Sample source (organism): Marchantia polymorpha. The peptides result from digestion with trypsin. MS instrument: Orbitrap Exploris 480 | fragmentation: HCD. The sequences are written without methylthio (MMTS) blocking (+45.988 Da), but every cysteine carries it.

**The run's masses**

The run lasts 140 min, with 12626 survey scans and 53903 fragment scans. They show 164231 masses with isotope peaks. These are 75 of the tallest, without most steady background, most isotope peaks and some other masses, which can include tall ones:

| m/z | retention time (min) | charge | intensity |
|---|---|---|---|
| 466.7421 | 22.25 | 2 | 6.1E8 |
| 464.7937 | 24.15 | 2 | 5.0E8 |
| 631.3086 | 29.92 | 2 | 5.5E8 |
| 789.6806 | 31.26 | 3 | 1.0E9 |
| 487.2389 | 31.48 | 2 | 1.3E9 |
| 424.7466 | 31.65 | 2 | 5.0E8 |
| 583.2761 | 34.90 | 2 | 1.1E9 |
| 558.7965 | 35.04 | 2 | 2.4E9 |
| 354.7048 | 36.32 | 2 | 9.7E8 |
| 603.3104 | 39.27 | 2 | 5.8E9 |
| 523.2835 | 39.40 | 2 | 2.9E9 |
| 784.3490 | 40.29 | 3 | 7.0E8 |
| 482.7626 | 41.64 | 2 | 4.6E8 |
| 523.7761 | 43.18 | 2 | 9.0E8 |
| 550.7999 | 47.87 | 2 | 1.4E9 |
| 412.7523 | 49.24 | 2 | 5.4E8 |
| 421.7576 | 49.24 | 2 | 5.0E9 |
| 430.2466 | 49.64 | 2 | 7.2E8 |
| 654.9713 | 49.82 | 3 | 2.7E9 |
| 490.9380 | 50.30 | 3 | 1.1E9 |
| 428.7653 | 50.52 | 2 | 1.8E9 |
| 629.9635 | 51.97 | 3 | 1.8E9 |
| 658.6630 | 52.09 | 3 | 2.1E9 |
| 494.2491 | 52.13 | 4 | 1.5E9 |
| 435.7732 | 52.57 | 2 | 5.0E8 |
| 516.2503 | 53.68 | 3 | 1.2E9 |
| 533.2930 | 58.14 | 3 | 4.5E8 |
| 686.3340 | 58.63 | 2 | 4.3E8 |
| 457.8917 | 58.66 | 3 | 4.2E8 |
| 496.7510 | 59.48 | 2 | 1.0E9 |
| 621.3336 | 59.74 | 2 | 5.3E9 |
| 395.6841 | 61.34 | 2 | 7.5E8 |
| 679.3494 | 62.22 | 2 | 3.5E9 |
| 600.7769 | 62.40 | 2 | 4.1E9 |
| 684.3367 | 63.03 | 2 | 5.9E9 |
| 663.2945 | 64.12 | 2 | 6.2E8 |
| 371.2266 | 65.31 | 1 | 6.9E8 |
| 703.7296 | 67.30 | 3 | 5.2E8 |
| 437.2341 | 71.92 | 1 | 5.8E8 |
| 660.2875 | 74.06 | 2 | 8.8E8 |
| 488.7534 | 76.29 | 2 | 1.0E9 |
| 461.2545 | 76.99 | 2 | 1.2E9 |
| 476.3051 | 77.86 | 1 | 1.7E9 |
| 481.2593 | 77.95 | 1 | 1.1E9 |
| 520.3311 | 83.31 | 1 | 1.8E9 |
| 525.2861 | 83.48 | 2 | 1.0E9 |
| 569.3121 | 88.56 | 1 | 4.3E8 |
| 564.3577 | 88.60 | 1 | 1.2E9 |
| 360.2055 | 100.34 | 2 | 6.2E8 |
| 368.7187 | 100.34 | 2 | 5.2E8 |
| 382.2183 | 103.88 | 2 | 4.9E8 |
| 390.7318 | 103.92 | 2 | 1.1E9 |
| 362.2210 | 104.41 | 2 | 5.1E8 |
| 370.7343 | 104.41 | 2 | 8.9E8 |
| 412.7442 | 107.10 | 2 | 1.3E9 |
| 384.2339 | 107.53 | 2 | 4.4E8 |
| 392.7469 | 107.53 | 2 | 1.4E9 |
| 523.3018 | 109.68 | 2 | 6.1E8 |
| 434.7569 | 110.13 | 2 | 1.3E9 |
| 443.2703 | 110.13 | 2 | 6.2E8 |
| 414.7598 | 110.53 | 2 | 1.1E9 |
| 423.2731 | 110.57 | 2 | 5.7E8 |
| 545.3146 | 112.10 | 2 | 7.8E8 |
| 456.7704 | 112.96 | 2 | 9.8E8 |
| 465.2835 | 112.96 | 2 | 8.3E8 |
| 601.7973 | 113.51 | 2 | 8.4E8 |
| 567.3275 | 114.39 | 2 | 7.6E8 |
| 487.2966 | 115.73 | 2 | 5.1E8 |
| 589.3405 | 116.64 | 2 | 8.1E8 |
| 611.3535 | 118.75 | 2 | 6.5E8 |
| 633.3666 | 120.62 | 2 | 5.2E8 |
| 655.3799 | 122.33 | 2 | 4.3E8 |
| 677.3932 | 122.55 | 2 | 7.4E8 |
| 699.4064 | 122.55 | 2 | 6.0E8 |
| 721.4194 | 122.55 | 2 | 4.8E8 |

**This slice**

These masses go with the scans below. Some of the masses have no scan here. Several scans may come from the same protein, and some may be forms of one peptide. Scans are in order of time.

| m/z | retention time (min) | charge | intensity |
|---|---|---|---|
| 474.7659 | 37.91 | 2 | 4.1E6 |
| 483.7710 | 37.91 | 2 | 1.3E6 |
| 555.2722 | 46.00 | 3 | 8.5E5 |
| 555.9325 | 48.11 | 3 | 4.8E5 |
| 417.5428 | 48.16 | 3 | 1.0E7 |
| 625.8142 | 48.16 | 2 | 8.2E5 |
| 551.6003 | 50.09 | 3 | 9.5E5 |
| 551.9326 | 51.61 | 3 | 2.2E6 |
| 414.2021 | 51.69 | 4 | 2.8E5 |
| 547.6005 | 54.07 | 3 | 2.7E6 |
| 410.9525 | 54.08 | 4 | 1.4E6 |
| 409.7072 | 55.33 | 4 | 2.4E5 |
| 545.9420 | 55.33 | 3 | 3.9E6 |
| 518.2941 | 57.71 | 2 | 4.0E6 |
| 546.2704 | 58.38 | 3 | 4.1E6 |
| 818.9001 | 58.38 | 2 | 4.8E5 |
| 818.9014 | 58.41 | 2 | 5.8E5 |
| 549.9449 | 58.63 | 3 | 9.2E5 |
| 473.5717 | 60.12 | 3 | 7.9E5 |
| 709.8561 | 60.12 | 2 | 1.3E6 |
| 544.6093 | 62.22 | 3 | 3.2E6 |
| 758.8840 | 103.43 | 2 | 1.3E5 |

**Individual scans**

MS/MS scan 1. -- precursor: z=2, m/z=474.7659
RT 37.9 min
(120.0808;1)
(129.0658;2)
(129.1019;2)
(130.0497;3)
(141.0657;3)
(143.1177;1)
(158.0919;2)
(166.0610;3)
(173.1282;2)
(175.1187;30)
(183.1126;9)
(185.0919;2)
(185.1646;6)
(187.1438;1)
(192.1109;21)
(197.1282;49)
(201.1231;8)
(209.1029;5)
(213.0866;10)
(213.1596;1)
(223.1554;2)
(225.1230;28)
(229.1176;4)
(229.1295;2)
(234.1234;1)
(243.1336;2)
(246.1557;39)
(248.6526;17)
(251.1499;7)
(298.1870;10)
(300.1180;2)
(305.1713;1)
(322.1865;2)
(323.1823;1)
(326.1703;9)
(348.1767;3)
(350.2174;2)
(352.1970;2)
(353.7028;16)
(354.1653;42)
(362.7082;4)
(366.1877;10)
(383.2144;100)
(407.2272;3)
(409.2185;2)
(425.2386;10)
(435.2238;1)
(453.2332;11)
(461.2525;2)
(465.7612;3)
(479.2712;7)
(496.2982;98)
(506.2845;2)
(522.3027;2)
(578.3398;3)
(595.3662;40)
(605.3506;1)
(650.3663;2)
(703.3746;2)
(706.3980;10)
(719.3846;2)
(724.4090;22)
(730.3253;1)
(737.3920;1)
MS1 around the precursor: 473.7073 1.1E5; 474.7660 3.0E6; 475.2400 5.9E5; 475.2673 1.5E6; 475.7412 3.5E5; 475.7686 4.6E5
Best candidate: E[Dehydrated]LEVIHAR
Assignment confidence: leaning, 65%
Not ruled out: ELE[Dehydrated]VIHAR - doubtful, 20%
The fragments leave the site open.
Source protein: Chlorophyll a-b binding protein, chloroplastic (AXG93_3698s1160, A0A176VXF1)
Assignments (top candidate):
mz,ion
158.09,y1-17
175.12,y1
185.16,int VI-28
197.13,a2
201.12,int EV-28
209.10,int HA
213.16,int VI
223.16,int IH-28
225.12,b2
229.12,int EV
229.13,y2-17
243.13,int LE
246.16,y2
248.65,y4^2+
251.15,int IH
298.19,y5^2+
322.19,int IHA
326.17,a3
350.22,int VIH
353.70,y6-18^2+
354.17,b3
362.71,y6^2+
366.19,y3-17
383.21,y3
425.24,a4
435.22,b4-18
453.23,b4
465.76,precursor-18^2+
479.27,y4-17
496.30,y4
578.34,y5-17
595.37,y5
703.37,b6
706.40,y6-18
724.41,y6

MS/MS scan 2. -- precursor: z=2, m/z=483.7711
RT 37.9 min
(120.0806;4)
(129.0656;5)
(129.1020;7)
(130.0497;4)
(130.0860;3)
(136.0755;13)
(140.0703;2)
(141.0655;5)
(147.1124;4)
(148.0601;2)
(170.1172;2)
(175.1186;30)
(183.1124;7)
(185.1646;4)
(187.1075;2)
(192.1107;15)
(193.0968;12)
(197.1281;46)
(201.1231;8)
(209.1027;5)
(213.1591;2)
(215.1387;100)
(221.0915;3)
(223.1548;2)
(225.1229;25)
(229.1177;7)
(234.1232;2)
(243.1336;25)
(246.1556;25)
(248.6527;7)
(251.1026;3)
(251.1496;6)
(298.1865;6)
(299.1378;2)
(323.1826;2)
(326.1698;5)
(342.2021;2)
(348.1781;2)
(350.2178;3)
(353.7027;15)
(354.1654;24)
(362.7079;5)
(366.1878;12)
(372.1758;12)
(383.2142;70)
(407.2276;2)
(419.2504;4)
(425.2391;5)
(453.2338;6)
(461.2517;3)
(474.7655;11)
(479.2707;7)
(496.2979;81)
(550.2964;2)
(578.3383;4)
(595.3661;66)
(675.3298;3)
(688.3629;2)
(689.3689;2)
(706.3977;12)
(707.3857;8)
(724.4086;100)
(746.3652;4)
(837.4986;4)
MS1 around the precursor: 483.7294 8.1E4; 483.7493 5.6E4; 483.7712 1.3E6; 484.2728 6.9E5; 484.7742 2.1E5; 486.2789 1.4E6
Best candidate: ELEVIHAR
Assignment confidence: confident, 99%
Source protein: Chlorophyll a-b binding protein, chloroplastic (AXG93_3698s1160, A0A176VXF1)
Assignments:
mz,ion
175.12,y1
185.16,int VI-28
201.12,int EV-28
209.10,int HA
213.16,int VI
215.14,a2
223.15,int IH-28
225.12,b2-18
229.12,int EV
243.13,b2
246.16,y2
248.65,y4^2+
251.15,int IH
298.19,y5^2+
342.20,int LEV
350.22,int VIH
353.70,y6-18^2+
354.17,b3-18
362.71,y6^2+
366.19,y3-17
372.18,b3
383.21,y3
419.25,y7^2+
453.23,b4-18
474.77,precursor-18^2+
479.27,y4-17
496.30,y4
578.34,y5-17
595.37,y5
706.40,y6-18
707.39,y6-17
724.41,y6
837.50,y7

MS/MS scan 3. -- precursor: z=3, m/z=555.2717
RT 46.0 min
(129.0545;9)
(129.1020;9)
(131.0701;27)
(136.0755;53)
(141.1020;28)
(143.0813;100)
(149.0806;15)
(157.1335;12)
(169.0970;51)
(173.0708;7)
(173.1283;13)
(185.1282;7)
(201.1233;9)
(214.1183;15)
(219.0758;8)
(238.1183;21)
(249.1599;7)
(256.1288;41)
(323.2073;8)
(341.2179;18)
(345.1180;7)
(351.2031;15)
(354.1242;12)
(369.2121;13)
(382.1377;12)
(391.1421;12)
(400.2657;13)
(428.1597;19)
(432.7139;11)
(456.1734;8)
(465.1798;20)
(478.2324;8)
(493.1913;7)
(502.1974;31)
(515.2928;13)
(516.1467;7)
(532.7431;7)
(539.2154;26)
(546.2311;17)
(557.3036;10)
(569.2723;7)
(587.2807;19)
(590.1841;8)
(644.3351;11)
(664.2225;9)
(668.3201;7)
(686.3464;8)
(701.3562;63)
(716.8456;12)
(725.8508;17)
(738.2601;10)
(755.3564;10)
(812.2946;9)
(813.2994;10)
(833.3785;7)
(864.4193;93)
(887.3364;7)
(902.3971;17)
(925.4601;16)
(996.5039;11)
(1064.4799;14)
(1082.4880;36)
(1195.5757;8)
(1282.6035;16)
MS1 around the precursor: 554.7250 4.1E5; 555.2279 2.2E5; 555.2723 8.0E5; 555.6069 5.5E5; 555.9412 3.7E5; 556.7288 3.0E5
Best candidate: AAAPASIW[Dioxidation]YGEDRPK
Assignment confidence: fairly confident, 90%
Source protein: Chlorophyll a-b binding protein, chloroplastic (AXG93_3698s1160, A0A176VXF1)
Assignments:
mz,ion
129.10,y1-18
136.08,Imm-Y
141.10,int AP-28
143.08,b2
169.10,int AP
173.13,int SI-28
201.12,int SI
214.12,b3
238.12,int PAS-18
256.13,int PAS
369.21,int PASI
382.14,int W[Dioxidation]Y
400.27,y3
432.71,y7^2+
515.29,y4
532.74,y8-18^2+
587.28,int PASIW[Dioxidation]
644.34,y5
668.32,y11-18^2+
701.36,y6
716.85,y12-18^2+
725.85,y12^2+
864.42,y7
1064.48,y8-18
1082.49,y8
1195.58,y9
1282.60,y10

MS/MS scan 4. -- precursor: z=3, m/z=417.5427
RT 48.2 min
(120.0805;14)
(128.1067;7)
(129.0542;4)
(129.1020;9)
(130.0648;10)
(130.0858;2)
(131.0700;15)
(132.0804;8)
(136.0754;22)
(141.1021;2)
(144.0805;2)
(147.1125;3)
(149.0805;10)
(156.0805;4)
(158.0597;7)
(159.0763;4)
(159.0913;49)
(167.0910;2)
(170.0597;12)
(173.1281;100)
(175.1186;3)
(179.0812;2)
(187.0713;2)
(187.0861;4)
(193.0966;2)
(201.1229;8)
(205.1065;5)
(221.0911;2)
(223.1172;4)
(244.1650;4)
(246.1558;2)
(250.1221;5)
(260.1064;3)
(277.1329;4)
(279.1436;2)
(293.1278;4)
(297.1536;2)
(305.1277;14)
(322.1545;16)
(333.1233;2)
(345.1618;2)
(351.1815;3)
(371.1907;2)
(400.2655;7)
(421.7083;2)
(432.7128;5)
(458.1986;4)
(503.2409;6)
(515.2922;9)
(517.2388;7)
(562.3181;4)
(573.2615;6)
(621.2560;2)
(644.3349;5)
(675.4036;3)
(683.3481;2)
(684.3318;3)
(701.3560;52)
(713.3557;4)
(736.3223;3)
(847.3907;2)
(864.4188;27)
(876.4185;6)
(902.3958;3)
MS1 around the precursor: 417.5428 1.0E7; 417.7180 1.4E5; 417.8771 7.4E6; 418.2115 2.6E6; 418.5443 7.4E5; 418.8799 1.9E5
Relative to scan 3, this peptide measures about 413.19 Da lighter. Recurring here: scan 3's y3, y4, y5, y6, y7 and y7^2+.
Best candidate: SIWYGEDRPK
Assignment confidence: confident, 99%
Source protein: Chlorophyll a-b binding protein, chloroplastic (AXG93_3698s1160, A0A176VXF1)
Assignments:
mz,ion
129.10,y1-18
130.09,y1-17
136.08,Imm-Y
147.11,y1
159.08,int GE-28
159.09,Imm-W
173.13,a2
187.07,int GE
193.10,int YG-28
201.12,b2
221.09,int YG
244.17,y2
351.18,y6^2+
400.27,y3
432.71,y7^2+
458.20,int GEDR
515.29,y4
517.24,y8-17^2+
644.33,y5
683.35,y6-18
684.33,y6-17
701.36,y6
736.32,b6
847.39,y7-17
864.42,y7

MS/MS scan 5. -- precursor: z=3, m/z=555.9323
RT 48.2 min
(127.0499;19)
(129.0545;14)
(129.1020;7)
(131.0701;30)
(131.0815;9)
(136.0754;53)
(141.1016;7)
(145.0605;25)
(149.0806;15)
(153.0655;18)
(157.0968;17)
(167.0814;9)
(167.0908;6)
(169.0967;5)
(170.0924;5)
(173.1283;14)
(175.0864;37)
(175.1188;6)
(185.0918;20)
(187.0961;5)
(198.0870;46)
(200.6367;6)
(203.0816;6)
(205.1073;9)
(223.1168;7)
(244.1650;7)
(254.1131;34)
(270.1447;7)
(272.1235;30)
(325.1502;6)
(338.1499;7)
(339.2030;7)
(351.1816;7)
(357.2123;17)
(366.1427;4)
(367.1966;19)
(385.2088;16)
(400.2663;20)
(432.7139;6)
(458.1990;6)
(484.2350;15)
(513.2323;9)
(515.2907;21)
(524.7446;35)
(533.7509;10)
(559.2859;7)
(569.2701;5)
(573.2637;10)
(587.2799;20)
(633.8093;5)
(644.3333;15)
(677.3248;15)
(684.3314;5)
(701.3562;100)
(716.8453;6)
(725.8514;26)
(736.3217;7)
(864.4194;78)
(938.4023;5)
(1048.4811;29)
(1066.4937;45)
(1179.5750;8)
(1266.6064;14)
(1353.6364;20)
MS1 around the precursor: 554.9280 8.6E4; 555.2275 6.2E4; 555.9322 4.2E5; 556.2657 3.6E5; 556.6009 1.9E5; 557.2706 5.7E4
Relative to scan 4, the neutral mass is about 415.17 Da heavier. Shared peaks include that scan's y2, y3, y4, y5, y6, y6^2+, y7 and y7^2+.
Best candidate: GSAPSSIW[Oxidation]YGEDRPK
Assignment confidence: fairly confident, 90%
Source protein: a variant or close relative of Chlorophyll a-b binding protein, chloroplastic (AXG93_3698s1160, A0A176VXF1)
Assignments:
mz,ion
127.05,b2-18
129.10,y1-18
136.08,Imm-Y
141.10,int AP-28
145.06,b2
157.10,int PS-28
167.08,int PS-18
169.10,int AP
185.09,int PS
198.09,b3-18
200.64,y3^2+
244.17,y2
254.11,int PSS-18
272.12,int PSS
338.15,int W[Oxidation]Y-28
351.18,y6^2+
366.14,int W[Oxidation]Y
385.21,int PSSI
400.27,y3
432.71,y7^2+
458.20,int GEDR
484.24,y12^3+
515.29,y4
524.74,y8-18^2+
533.75,y8^2+
587.28,int PSSIW[Oxidation]
633.81,y10^2+
644.33,y5
677.32,y11^2+
684.33,y6-17
701.36,y6
716.85,y12-18^2+
725.85,y12^2+
864.42,y7
1048.48,y8-18
1066.49,y8
1179.58,y9
1266.61,y10
1353.64,y11

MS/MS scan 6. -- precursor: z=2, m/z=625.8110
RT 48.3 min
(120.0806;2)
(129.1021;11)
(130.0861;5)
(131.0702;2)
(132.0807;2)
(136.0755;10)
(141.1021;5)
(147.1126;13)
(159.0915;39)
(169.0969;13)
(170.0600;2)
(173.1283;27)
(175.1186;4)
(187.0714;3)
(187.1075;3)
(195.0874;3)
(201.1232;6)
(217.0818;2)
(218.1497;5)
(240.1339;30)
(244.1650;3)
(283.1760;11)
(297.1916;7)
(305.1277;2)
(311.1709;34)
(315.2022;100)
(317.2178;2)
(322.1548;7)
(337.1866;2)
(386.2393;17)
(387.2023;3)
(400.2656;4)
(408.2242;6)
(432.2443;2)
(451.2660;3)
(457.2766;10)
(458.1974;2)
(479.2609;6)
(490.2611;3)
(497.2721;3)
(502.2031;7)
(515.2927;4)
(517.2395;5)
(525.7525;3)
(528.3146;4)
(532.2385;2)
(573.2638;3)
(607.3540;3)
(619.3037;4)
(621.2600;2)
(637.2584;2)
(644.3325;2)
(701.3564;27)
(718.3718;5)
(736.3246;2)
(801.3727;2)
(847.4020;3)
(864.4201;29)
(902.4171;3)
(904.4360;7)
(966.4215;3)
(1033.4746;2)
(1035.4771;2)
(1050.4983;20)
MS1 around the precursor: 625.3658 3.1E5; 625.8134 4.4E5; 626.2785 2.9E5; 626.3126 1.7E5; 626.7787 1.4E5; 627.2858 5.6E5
The same neutral mass as scan 4, in a different charge state and at about the same time. The peaks in common include scan 4's b6, y1, y2, y3, y4, y5, y6 and y7.
Best candidate: SIWYGEDRPK
Assignment confidence: confident, 99%
Source protein: Chlorophyll a-b binding protein, chloroplastic (AXG93_3698s1160, A0A176VXF1)
Assignments:
mz,ion
129.10,y1-18
130.09,y1-17
136.08,Imm-Y
147.11,y1
159.09,Imm-W
173.13,a2
201.12,b2
244.17,y2
387.20,b3
400.27,y3
458.20,int GEDR
515.29,y4
517.24,y8-17^2+
525.75,y8^2+
644.33,y5
701.36,y6
736.32,b6
864.42,y7
1033.47,y8-17
1050.50,y8

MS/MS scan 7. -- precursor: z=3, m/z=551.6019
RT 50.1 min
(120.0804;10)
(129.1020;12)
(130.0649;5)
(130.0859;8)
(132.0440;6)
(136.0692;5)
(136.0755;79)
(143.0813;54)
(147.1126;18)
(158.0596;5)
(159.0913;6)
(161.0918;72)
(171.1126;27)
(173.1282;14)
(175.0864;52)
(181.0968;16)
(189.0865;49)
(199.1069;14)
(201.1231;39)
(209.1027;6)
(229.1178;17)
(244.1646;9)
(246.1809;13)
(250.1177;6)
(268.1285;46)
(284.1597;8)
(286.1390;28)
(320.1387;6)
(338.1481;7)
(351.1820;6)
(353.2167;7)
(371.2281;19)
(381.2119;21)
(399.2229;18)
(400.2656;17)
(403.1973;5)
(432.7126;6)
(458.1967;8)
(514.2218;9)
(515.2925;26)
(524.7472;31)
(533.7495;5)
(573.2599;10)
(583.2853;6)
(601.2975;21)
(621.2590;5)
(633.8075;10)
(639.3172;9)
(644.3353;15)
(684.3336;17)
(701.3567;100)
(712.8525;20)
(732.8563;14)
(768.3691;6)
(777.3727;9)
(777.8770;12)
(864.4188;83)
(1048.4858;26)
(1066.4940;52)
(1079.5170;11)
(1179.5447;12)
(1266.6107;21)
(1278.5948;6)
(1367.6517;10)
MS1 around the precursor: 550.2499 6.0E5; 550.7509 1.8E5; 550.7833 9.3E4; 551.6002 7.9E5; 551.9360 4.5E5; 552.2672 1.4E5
Relative to scan 6, the neutral mass is about 402.18 Da heavier. Shared peaks include scan 6's y1, y2, y3, y4, y5, y6 and y7.
Best candidate: STPTSIW[Oxidation]YGEDRPK
Assignment confidence: fairly confident, 90%
Source protein: a variant or close relative of Chlorophyll a-b binding protein, chloroplastic (AXG93_3698s1160, A0A176VXF1)
Assignments:
mz,ion
129.10,y1-18
130.09,y1-17
136.08,Imm-Y
147.11,y1
159.09,Imm-W
161.09,a2
171.11,int TP-28
173.13,int SI-28
181.10,int TP-18
189.09,b2
199.11,int TP
201.12,int SI
244.16,y2
268.13,b3-18
286.14,b3
351.18,y6^2+
399.22,int PTSI
400.27,y3
403.20,int SIW[Oxidation]
432.71,y7^2+
458.20,int GEDR
515.29,y4
524.75,y8-18^2+
533.75,y8^2+
601.30,int PTSIW[Oxidation]
633.81,y10^2+
644.34,y5
684.33,y11^2+
701.36,y6
732.86,y12^2+
864.42,y7
1048.49,y8-18
1066.49,y8
1266.61,y10
1367.65,y11

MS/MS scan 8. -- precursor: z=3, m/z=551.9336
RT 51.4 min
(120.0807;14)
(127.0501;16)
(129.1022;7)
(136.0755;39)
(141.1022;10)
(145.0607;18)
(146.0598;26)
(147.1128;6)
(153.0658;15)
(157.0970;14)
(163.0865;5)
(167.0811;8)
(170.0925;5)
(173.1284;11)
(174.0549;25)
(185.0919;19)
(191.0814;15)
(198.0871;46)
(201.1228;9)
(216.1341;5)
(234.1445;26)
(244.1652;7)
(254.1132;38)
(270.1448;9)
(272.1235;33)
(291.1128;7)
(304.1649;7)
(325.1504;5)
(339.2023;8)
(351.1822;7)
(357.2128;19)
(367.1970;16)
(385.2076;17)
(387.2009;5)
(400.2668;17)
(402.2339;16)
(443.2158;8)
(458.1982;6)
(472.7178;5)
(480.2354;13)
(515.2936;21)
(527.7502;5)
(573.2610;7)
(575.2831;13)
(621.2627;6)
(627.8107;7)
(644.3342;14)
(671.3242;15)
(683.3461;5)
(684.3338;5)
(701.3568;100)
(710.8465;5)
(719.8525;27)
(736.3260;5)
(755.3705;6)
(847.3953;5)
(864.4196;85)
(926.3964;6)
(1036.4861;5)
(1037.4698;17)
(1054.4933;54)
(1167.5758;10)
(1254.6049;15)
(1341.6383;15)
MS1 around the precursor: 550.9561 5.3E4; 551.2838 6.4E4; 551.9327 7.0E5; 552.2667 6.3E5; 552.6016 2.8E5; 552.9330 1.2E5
Compared with scan 5, this peptide measures about 12.00 Da lighter. Recurring here: scan 5's b2, y2, y3, y4, y5, y6, y6^2+ and y7. Moved by the same mass, divided by the ion's charge: scan 5's y8 to 1054.49, y8^2+ to 527.75, y9 to 1167.58, y10 to 1254.60, y10^2+ to 627.81.
Best candidate: GSAPSSIW[Trp->Kynurenin]YGEDRPK
Assignment confidence: fairly confident, 90%
Source protein: a variant or close relative of Chlorophyll a-b binding protein, chloroplastic (AXG93_3698s1160, A0A176VXF1)
Assignments:
mz,ion
127.05,b2-18
129.10,y1-18
136.08,Imm-Y
145.06,b2
147.11,y1
157.10,int PS-28
167.08,int PS-18
173.13,int SI-28
185.09,int PS
198.09,b3-18
201.12,int SI
244.17,y2
254.11,int PSS-18
272.12,int PSS
304.16,int IW[Trp->Kynurenin]
351.18,y6^2+
385.21,int PSSI
400.27,y3
458.20,int GEDR
480.24,y12^3+
515.29,y4
527.75,y8^2+
575.28,y9-18^2+
627.81,y10^2+
644.33,y5
671.32,y11^2+
683.35,y6-18
684.33,y6-17
701.36,y6
710.85,y12-18^2+
719.85,y12^2+
755.37,y13^2+
847.40,y7-17
864.42,y7
1036.49,y8-18
1037.47,y8-17
1054.49,y8
1167.58,y9
1254.60,y10
1341.64,y11

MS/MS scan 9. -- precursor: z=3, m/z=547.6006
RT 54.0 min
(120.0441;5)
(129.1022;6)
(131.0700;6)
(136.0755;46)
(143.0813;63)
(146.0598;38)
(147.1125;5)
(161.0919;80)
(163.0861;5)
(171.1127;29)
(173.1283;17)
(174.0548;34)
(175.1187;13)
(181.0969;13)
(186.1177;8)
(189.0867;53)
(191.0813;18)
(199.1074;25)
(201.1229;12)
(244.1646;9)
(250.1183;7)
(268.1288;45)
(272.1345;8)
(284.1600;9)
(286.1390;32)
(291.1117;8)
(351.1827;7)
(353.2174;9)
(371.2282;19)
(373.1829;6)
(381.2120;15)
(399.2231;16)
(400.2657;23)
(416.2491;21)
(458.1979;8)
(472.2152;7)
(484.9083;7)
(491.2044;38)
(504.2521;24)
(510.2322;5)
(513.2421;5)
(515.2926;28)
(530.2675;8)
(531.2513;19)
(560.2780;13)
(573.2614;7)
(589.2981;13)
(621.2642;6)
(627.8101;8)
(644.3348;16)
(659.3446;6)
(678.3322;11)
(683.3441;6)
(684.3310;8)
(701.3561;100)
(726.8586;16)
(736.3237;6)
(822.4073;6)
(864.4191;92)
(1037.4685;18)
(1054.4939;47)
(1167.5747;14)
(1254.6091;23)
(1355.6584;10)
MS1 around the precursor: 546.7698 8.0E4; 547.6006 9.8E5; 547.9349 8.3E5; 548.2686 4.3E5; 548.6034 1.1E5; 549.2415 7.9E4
Against scan 7, this peptide measures about 12.00 Da lighter. Recurring here: that scan's y1, y2, y3, y4, y5, y6, y6^2+ and y7. Moved by the same mass, divided by the ion's charge: that scan's y8 to 1054.49, y10 to 1254.61, y10^2+ to 627.81, y11 to 1355.66, y11^2+ to 678.33.
Best candidate: STPTSIW[Trp->Kynurenin]YGEDRPK
Assignment confidence: fairly confident, 90%
Source protein: a variant or close relative of Chlorophyll a-b binding protein, chloroplastic (AXG93_3698s1160, A0A176VXF1)
Assignments:
mz,ion
129.10,y1-18
136.08,Imm-Y
147.11,y1
161.09,a2
171.11,int TP-28
173.13,int SI-28
181.10,int TP-18
189.09,b2
199.11,int TP
201.12,int SI
244.16,y2
268.13,b3-18
272.13,int DR
286.14,b3
351.18,y6^2+
399.22,int PTSI
400.27,y3
458.20,int GEDR
484.91,y12^3+
515.29,y4
589.30,int PTSIW[Trp->Kynurenin]
627.81,y10^2+
644.33,y5
678.33,y11^2+
683.34,y6-18
684.33,y6-17
701.36,y6
726.86,y12^2+
864.42,y7
1037.47,y8-17
1054.49,y8
1167.57,y9
1254.61,y10
1355.66,y11

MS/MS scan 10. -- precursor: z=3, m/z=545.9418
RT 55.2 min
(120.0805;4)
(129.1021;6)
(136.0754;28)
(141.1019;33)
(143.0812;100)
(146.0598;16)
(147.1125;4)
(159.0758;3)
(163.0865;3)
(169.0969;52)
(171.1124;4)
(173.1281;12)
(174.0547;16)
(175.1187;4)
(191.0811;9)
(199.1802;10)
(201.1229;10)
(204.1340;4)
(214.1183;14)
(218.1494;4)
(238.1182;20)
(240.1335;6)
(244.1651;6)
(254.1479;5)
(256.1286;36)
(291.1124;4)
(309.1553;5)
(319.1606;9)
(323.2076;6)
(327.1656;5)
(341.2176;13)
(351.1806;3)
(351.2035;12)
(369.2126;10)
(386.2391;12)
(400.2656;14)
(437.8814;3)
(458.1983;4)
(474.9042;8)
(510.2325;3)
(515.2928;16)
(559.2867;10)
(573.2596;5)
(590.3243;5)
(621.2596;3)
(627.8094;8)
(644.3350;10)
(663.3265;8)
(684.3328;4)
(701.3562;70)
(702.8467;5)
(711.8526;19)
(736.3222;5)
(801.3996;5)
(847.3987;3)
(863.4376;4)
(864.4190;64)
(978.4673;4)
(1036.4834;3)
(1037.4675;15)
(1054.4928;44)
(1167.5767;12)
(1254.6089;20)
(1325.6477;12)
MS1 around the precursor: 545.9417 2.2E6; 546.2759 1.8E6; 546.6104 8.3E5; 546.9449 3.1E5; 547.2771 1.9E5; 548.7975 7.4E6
Against scan 3, the neutral mass is about 27.99 Da lighter. Recurring here: scan 3's b2, b3, y3, y4, y5, y6 and y7. Moved by the same mass, divided by the ion's charge: that scan's y8 to 1054.49, y9 to 1167.58, y10 to 1254.61, y12^2+ to 711.85.
Best candidate: AAAPASIW[Trp->Kynurenin]YGEDRPK
Assignment confidence: fairly confident, 90%
Source protein: Chlorophyll a-b binding protein, chloroplastic (AXG93_3698s1160, A0A176VXF1)
Assignments:
mz,ion
129.10,y1-18
136.08,Imm-Y
141.10,int AP-28
143.08,b2
147.11,y1
159.08,int AS
169.10,int AP
173.13,int SI-28
201.12,int SI
214.12,b3
238.12,int PAS-18
240.13,int AAP
244.17,y2
256.13,int PAS
327.17,int APAS
351.18,y6^2+
369.21,int PASI
400.27,y3
458.20,int GEDR
474.90,y12^3+
515.29,y4
559.29,int PASIW[Trp->Kynurenin]
627.81,y10^2+
644.34,y5
663.33,y11^2+
684.33,y6-17
701.36,y6
702.85,y12-18^2+
711.85,y12^2+
847.40,y7-17
864.42,y7
1036.48,y8-18
1037.47,y8-17
1054.49,y8
1167.58,y9
1254.61,y10
1325.65,y11

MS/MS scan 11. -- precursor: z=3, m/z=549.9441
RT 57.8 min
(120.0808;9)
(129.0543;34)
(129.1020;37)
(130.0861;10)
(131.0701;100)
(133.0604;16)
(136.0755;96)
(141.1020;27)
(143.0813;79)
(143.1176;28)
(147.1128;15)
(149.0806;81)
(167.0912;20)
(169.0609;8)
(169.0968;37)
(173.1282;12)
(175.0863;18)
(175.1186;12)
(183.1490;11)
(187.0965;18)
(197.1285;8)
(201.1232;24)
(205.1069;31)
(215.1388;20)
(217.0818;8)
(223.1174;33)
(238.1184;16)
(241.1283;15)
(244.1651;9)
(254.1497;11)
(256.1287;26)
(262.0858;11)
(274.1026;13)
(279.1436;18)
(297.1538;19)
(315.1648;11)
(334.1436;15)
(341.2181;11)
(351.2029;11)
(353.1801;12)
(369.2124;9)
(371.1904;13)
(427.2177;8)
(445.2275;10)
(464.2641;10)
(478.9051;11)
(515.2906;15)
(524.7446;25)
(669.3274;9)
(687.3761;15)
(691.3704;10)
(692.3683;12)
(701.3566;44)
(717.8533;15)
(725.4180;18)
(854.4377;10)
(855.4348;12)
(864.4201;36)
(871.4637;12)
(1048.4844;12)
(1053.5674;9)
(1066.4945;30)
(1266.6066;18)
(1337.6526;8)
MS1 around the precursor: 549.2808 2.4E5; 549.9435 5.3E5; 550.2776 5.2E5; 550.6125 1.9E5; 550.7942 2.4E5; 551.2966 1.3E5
Relative to scan 10, this peptide measures about 12.01 Da heavier. Shared peaks include scan 10's b2, y1, y2, y4, y6 and y7. Shifted by that mass, divided by the ion's charge: scan 10's y8 to 1066.49, y10 to 1266.61, y11 to 1337.65, y11^2+ to 669.33, y12^2+ to 717.85.
Best candidate: AAAPASIW[Oxidation]YGEDRPK
Assignment confidence: fairly confident, 90%
Source protein: Chlorophyll a-b binding protein, chloroplastic (AXG93_3698s1160, A0A176VXF1)
Assignments:
mz,ion
129.10,y1-18
130.09,y1-17
136.08,Imm-Y
143.08,b2
147.11,y1
238.12,int PAS-18
244.17,y2
256.13,int PAS
369.21,int PASI
478.91,y12^3+
515.29,y4
524.74,y8-18^2+
669.33,y11^2+
701.36,y6
717.85,y12^2+
864.42,y7
1048.48,y8-18
1066.49,y8
1266.61,y10
1337.65,y11

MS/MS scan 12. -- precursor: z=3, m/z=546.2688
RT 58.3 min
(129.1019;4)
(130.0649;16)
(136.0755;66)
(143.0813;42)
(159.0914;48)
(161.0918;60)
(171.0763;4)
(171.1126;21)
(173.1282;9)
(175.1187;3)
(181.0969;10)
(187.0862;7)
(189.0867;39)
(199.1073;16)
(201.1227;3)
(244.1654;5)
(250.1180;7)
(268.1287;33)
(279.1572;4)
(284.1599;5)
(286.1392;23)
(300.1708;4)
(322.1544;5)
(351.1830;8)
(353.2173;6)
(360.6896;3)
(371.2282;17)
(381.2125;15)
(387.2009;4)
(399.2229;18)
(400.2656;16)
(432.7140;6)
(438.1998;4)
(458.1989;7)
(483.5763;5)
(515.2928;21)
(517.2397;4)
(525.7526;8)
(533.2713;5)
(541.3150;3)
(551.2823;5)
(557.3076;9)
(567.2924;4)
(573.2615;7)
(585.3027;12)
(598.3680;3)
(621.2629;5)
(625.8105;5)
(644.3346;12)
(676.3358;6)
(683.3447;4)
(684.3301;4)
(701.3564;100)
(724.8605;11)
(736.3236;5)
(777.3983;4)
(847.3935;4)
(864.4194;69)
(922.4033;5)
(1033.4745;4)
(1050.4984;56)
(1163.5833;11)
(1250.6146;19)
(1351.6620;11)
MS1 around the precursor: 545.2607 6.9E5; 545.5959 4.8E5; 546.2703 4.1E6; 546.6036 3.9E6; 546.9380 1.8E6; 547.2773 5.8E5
Compared with scan 9, the neutral mass is about 4.00 Da lighter. The peaks in common include scan 9's b3, y2, y3, y4, y5, y6, y6^2+ and y7. Shifted by that mass, divided by the ion's charge: that scan's y8 to 1050.50, y9 to 1163.58, y10 to 1250.61, y10^2+ to 625.81, y11 to 1351.66.
Best candidate: STPTSIWYGEDRPK
Assignment confidence: confident, 99%
Source protein: a variant or close relative of Chlorophyll a-b binding protein, chloroplastic (AXG93_3698s1160, A0A176VXF1)
Assignments:
mz,ion
129.10,y1-18
136.08,Imm-Y
159.09,Imm-W
161.09,a2
171.08,b2-18
171.11,int TP-28
173.13,int SI-28
181.10,int TP-18
189.09,b2
199.11,int TP
201.12,int SI
244.17,y2
268.13,b3-18
286.14,b3
300.17,int IW
351.18,y6^2+
387.20,int SIW
399.22,int PTSI
400.27,y3
432.71,y7^2+
458.20,int GEDR
483.58,y12^3+
515.29,y4
517.24,y8-17^2+
525.75,y8^2+
585.30,int PTSIW
625.81,y10^2+
644.33,y5
676.34,y11^2+
683.34,y6-18
684.33,y6-17
701.36,y6
724.86,y12^2+
847.39,y7-17
864.42,y7
1033.47,y8-17
1050.50,y8
1163.58,y9
1250.61,y10
1351.66,y11

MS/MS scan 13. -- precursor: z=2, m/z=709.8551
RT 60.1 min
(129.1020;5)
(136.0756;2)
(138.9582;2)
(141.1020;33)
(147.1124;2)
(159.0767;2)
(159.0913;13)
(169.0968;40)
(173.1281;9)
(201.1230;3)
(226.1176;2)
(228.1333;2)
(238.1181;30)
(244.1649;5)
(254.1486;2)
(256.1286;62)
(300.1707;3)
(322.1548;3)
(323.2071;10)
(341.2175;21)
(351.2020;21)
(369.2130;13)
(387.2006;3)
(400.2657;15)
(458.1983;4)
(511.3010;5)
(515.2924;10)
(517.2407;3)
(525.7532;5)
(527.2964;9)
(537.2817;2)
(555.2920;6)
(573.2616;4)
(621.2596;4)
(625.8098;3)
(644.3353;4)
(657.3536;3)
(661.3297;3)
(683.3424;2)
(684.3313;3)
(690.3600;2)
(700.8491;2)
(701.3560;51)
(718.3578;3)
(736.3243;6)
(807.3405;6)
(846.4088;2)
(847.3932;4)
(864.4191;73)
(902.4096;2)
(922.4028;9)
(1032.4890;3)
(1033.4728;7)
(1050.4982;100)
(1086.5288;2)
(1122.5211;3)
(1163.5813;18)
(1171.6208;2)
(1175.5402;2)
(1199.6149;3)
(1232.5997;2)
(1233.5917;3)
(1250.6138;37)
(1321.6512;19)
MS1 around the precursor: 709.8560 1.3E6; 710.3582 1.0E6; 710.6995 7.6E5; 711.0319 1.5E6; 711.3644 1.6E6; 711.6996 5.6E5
Compared with scan 6, this peptide measures about 168.09 Da heavier. Recurring here: that scan's y2, y3, y4, y5, y6, y7, y8 and y8^2+. Shifted by that mass: that scan's b2 to 369.21 (b4 here), b3 to 555.29 (b5 here).
Best candidate: PASIWYGEDRPK
Assignment confidence: confident, 99%
Source protein: Chlorophyll a-b binding protein, chloroplastic (AXG93_3698s1160, A0A176VXF1)
Assignments:
mz,ion
129.10,y1-18
136.08,Imm-Y
141.10,a2
147.11,y1
159.08,int AS
159.09,Imm-W
169.10,b2
173.13,int SI-28
201.12,int SI
228.13,a3
238.12,b3-18
244.16,y2
256.13,b3
300.17,int IW
341.22,a4
351.20,b4-18
369.21,b4
387.20,int SIW
400.27,y3
458.20,int GEDR
515.29,y4
517.24,y8-17^2+
525.75,y8^2+
527.30,a5
537.28,b5-18
555.29,b5
625.81,y10^2+
644.34,y5
661.33,y11^2+
683.34,y6-18
684.33,y6-17
690.36,a6
700.85,precursor-18^2+
701.36,y6
718.36,b6
846.41,y7-18
847.39,y7-17
864.42,y7
1032.49,y8-18
1033.47,y8-17
1050.50,y8
1163.58,y9
1175.54,b10
1232.60,y10-18
1233.59,y10-17
1250.61,y10
1321.65,y11

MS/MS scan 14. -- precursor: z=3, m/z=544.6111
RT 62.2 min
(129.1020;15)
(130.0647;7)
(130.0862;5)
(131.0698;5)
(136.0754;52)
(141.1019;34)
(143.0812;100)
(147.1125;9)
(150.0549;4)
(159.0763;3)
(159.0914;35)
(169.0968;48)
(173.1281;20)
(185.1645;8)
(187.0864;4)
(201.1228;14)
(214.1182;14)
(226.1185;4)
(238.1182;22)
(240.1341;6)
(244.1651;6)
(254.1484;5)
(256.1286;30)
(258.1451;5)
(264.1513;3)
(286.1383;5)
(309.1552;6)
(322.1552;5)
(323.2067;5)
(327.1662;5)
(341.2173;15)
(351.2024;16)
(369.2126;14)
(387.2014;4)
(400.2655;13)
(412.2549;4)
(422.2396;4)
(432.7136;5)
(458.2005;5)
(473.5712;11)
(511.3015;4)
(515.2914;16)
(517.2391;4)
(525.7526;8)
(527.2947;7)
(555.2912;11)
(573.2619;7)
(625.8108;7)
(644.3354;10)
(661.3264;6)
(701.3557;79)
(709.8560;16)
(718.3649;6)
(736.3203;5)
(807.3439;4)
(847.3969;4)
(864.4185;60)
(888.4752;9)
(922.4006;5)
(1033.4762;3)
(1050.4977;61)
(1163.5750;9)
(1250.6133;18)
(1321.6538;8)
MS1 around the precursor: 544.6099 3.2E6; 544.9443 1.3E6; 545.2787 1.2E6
Relative to scan 10, this peptide measures about 3.99 Da lighter. Shared peaks include scan 10's b3, y1, y2, y3, y4, y5, y6 and y7. Shifted by that mass, divided by the ion's charge: that scan's y8 to 1050.50, y9 to 1163.58, y10 to 1250.61, y10^2+ to 625.81, y11 to 1321.65.
Best candidate: AAAPASIWYGEDRPK
Assignment confidence: confident, 99%
Source protein: Chlorophyll a-b binding protein, chloroplastic (AXG93_3698s1160, A0A176VXF1)
Assignments:
mz,ion
129.10,y1-18
130.09,y1-17
136.08,Imm-Y
141.10,int AP-28
143.08,b2
147.11,y1
159.08,int AS
159.09,Imm-W
169.10,int AP
173.13,int SI-28
201.12,int SI
214.12,b3
238.12,int PAS-18
240.13,int AAP
244.17,y2
256.13,int PAS
327.17,int APAS
369.21,int PASI
387.20,int SIW
400.27,y3
432.71,y7^2+
458.20,int GEDR
473.57,y12^3+
515.29,y4
517.24,y8-17^2+
525.75,y8^2+
555.29,int PASIW
625.81,y10^2+
644.34,y5
661.33,y11^2+
701.36,y6
709.86,y12^2+
847.40,y7-17
864.42,y7
1033.48,y8-17
1050.50,y8
1163.58,y9
1250.61,y10
1321.65,y11

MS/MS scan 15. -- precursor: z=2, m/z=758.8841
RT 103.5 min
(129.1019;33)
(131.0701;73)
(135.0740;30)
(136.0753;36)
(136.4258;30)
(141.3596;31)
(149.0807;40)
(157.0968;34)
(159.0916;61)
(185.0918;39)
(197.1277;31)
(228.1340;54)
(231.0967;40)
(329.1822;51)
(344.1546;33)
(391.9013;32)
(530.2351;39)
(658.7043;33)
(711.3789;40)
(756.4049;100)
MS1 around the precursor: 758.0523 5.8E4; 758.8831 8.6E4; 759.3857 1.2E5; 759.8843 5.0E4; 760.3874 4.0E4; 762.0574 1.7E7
Best candidate: unidentified

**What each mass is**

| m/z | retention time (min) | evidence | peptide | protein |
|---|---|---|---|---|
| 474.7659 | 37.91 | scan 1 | E[Dehydrated]LEVIHAR (site uncertain) | Chlorophyll a-b binding protein, chloroplastic (A0A176VXF1) |
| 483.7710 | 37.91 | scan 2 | ELEVIHAR | Chlorophyll a-b binding protein, chloroplastic (A0A176VXF1) |
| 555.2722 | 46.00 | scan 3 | AAAPASIW[Dioxidation]YGEDRPK | Chlorophyll a-b binding protein, chloroplastic (A0A176VXF1) |
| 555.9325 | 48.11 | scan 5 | GSAPSSIW[Oxidation]YGEDRPK | a variant or close relative of Chlorophyll a-b binding protein, chloroplastic (A0A176VXF1) |
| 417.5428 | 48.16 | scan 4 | SIWYGEDRPK | Chlorophyll a-b binding protein, chloroplastic (A0A176VXF1) |
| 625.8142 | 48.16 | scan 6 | SIWYGEDRPK | Chlorophyll a-b binding protein, chloroplastic (A0A176VXF1) |
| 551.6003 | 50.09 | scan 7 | STPTSIW[Oxidation]YGEDRPK | a variant or close relative of Chlorophyll a-b binding protein, chloroplastic (A0A176VXF1) |
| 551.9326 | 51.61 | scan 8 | GSAPSSIW[Trp->Kynurenin]YGEDRPK | a variant or close relative of Chlorophyll a-b binding protein, chloroplastic (A0A176VXF1) |
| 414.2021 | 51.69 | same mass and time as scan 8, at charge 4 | GSAPSSIW[Trp->Kynurenin]YGEDRPK | a variant or close relative of Chlorophyll a-b binding protein, chloroplastic (A0A176VXF1) |
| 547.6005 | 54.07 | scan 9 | STPTSIW[Trp->Kynurenin]YGEDRPK | a variant or close relative of Chlorophyll a-b binding protein, chloroplastic (A0A176VXF1) |
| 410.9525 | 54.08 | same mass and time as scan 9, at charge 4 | STPTSIW[Trp->Kynurenin]YGEDRPK | a variant or close relative of Chlorophyll a-b binding protein, chloroplastic (A0A176VXF1) |
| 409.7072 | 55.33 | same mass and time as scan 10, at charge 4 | AAAPASIW[Trp->Kynurenin]YGEDRPK | Chlorophyll a-b binding protein, chloroplastic (A0A176VXF1) |
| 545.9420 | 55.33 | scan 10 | AAAPASIW[Trp->Kynurenin]YGEDRPK | Chlorophyll a-b binding protein, chloroplastic (A0A176VXF1) |
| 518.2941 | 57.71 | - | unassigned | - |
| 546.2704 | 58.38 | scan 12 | STPTSIWYGEDRPK | a variant or close relative of Chlorophyll a-b binding protein, chloroplastic (A0A176VXF1) |
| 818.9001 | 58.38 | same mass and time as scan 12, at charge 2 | STPTSIWYGEDRPK | a variant or close relative of Chlorophyll a-b binding protein, chloroplastic (A0A176VXF1) |
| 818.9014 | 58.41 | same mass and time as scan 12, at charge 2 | STPTSIWYGEDRPK | a variant or close relative of Chlorophyll a-b binding protein, chloroplastic (A0A176VXF1) |
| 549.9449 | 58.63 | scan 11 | AAAPASIW[Oxidation]YGEDRPK | Chlorophyll a-b binding protein, chloroplastic (A0A176VXF1) |
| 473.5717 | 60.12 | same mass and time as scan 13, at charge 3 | PASIWYGEDRPK | Chlorophyll a-b binding protein, chloroplastic (A0A176VXF1) |
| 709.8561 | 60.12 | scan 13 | PASIWYGEDRPK | Chlorophyll a-b binding protein, chloroplastic (A0A176VXF1) |
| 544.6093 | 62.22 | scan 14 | AAAPASIWYGEDRPK | Chlorophyll a-b binding protein, chloroplastic (A0A176VXF1) |
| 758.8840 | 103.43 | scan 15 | unassigned | - |

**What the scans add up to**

- Scans 1, 2, 3, 4, 5, 6, 7, 8, 9, 10, 11, 12, 13 and 14: 6 peptides of Chlorophyll a-b binding protein, chloroplastic (AXG93_3698s1160, A0A176VXF1) or of its close relatives.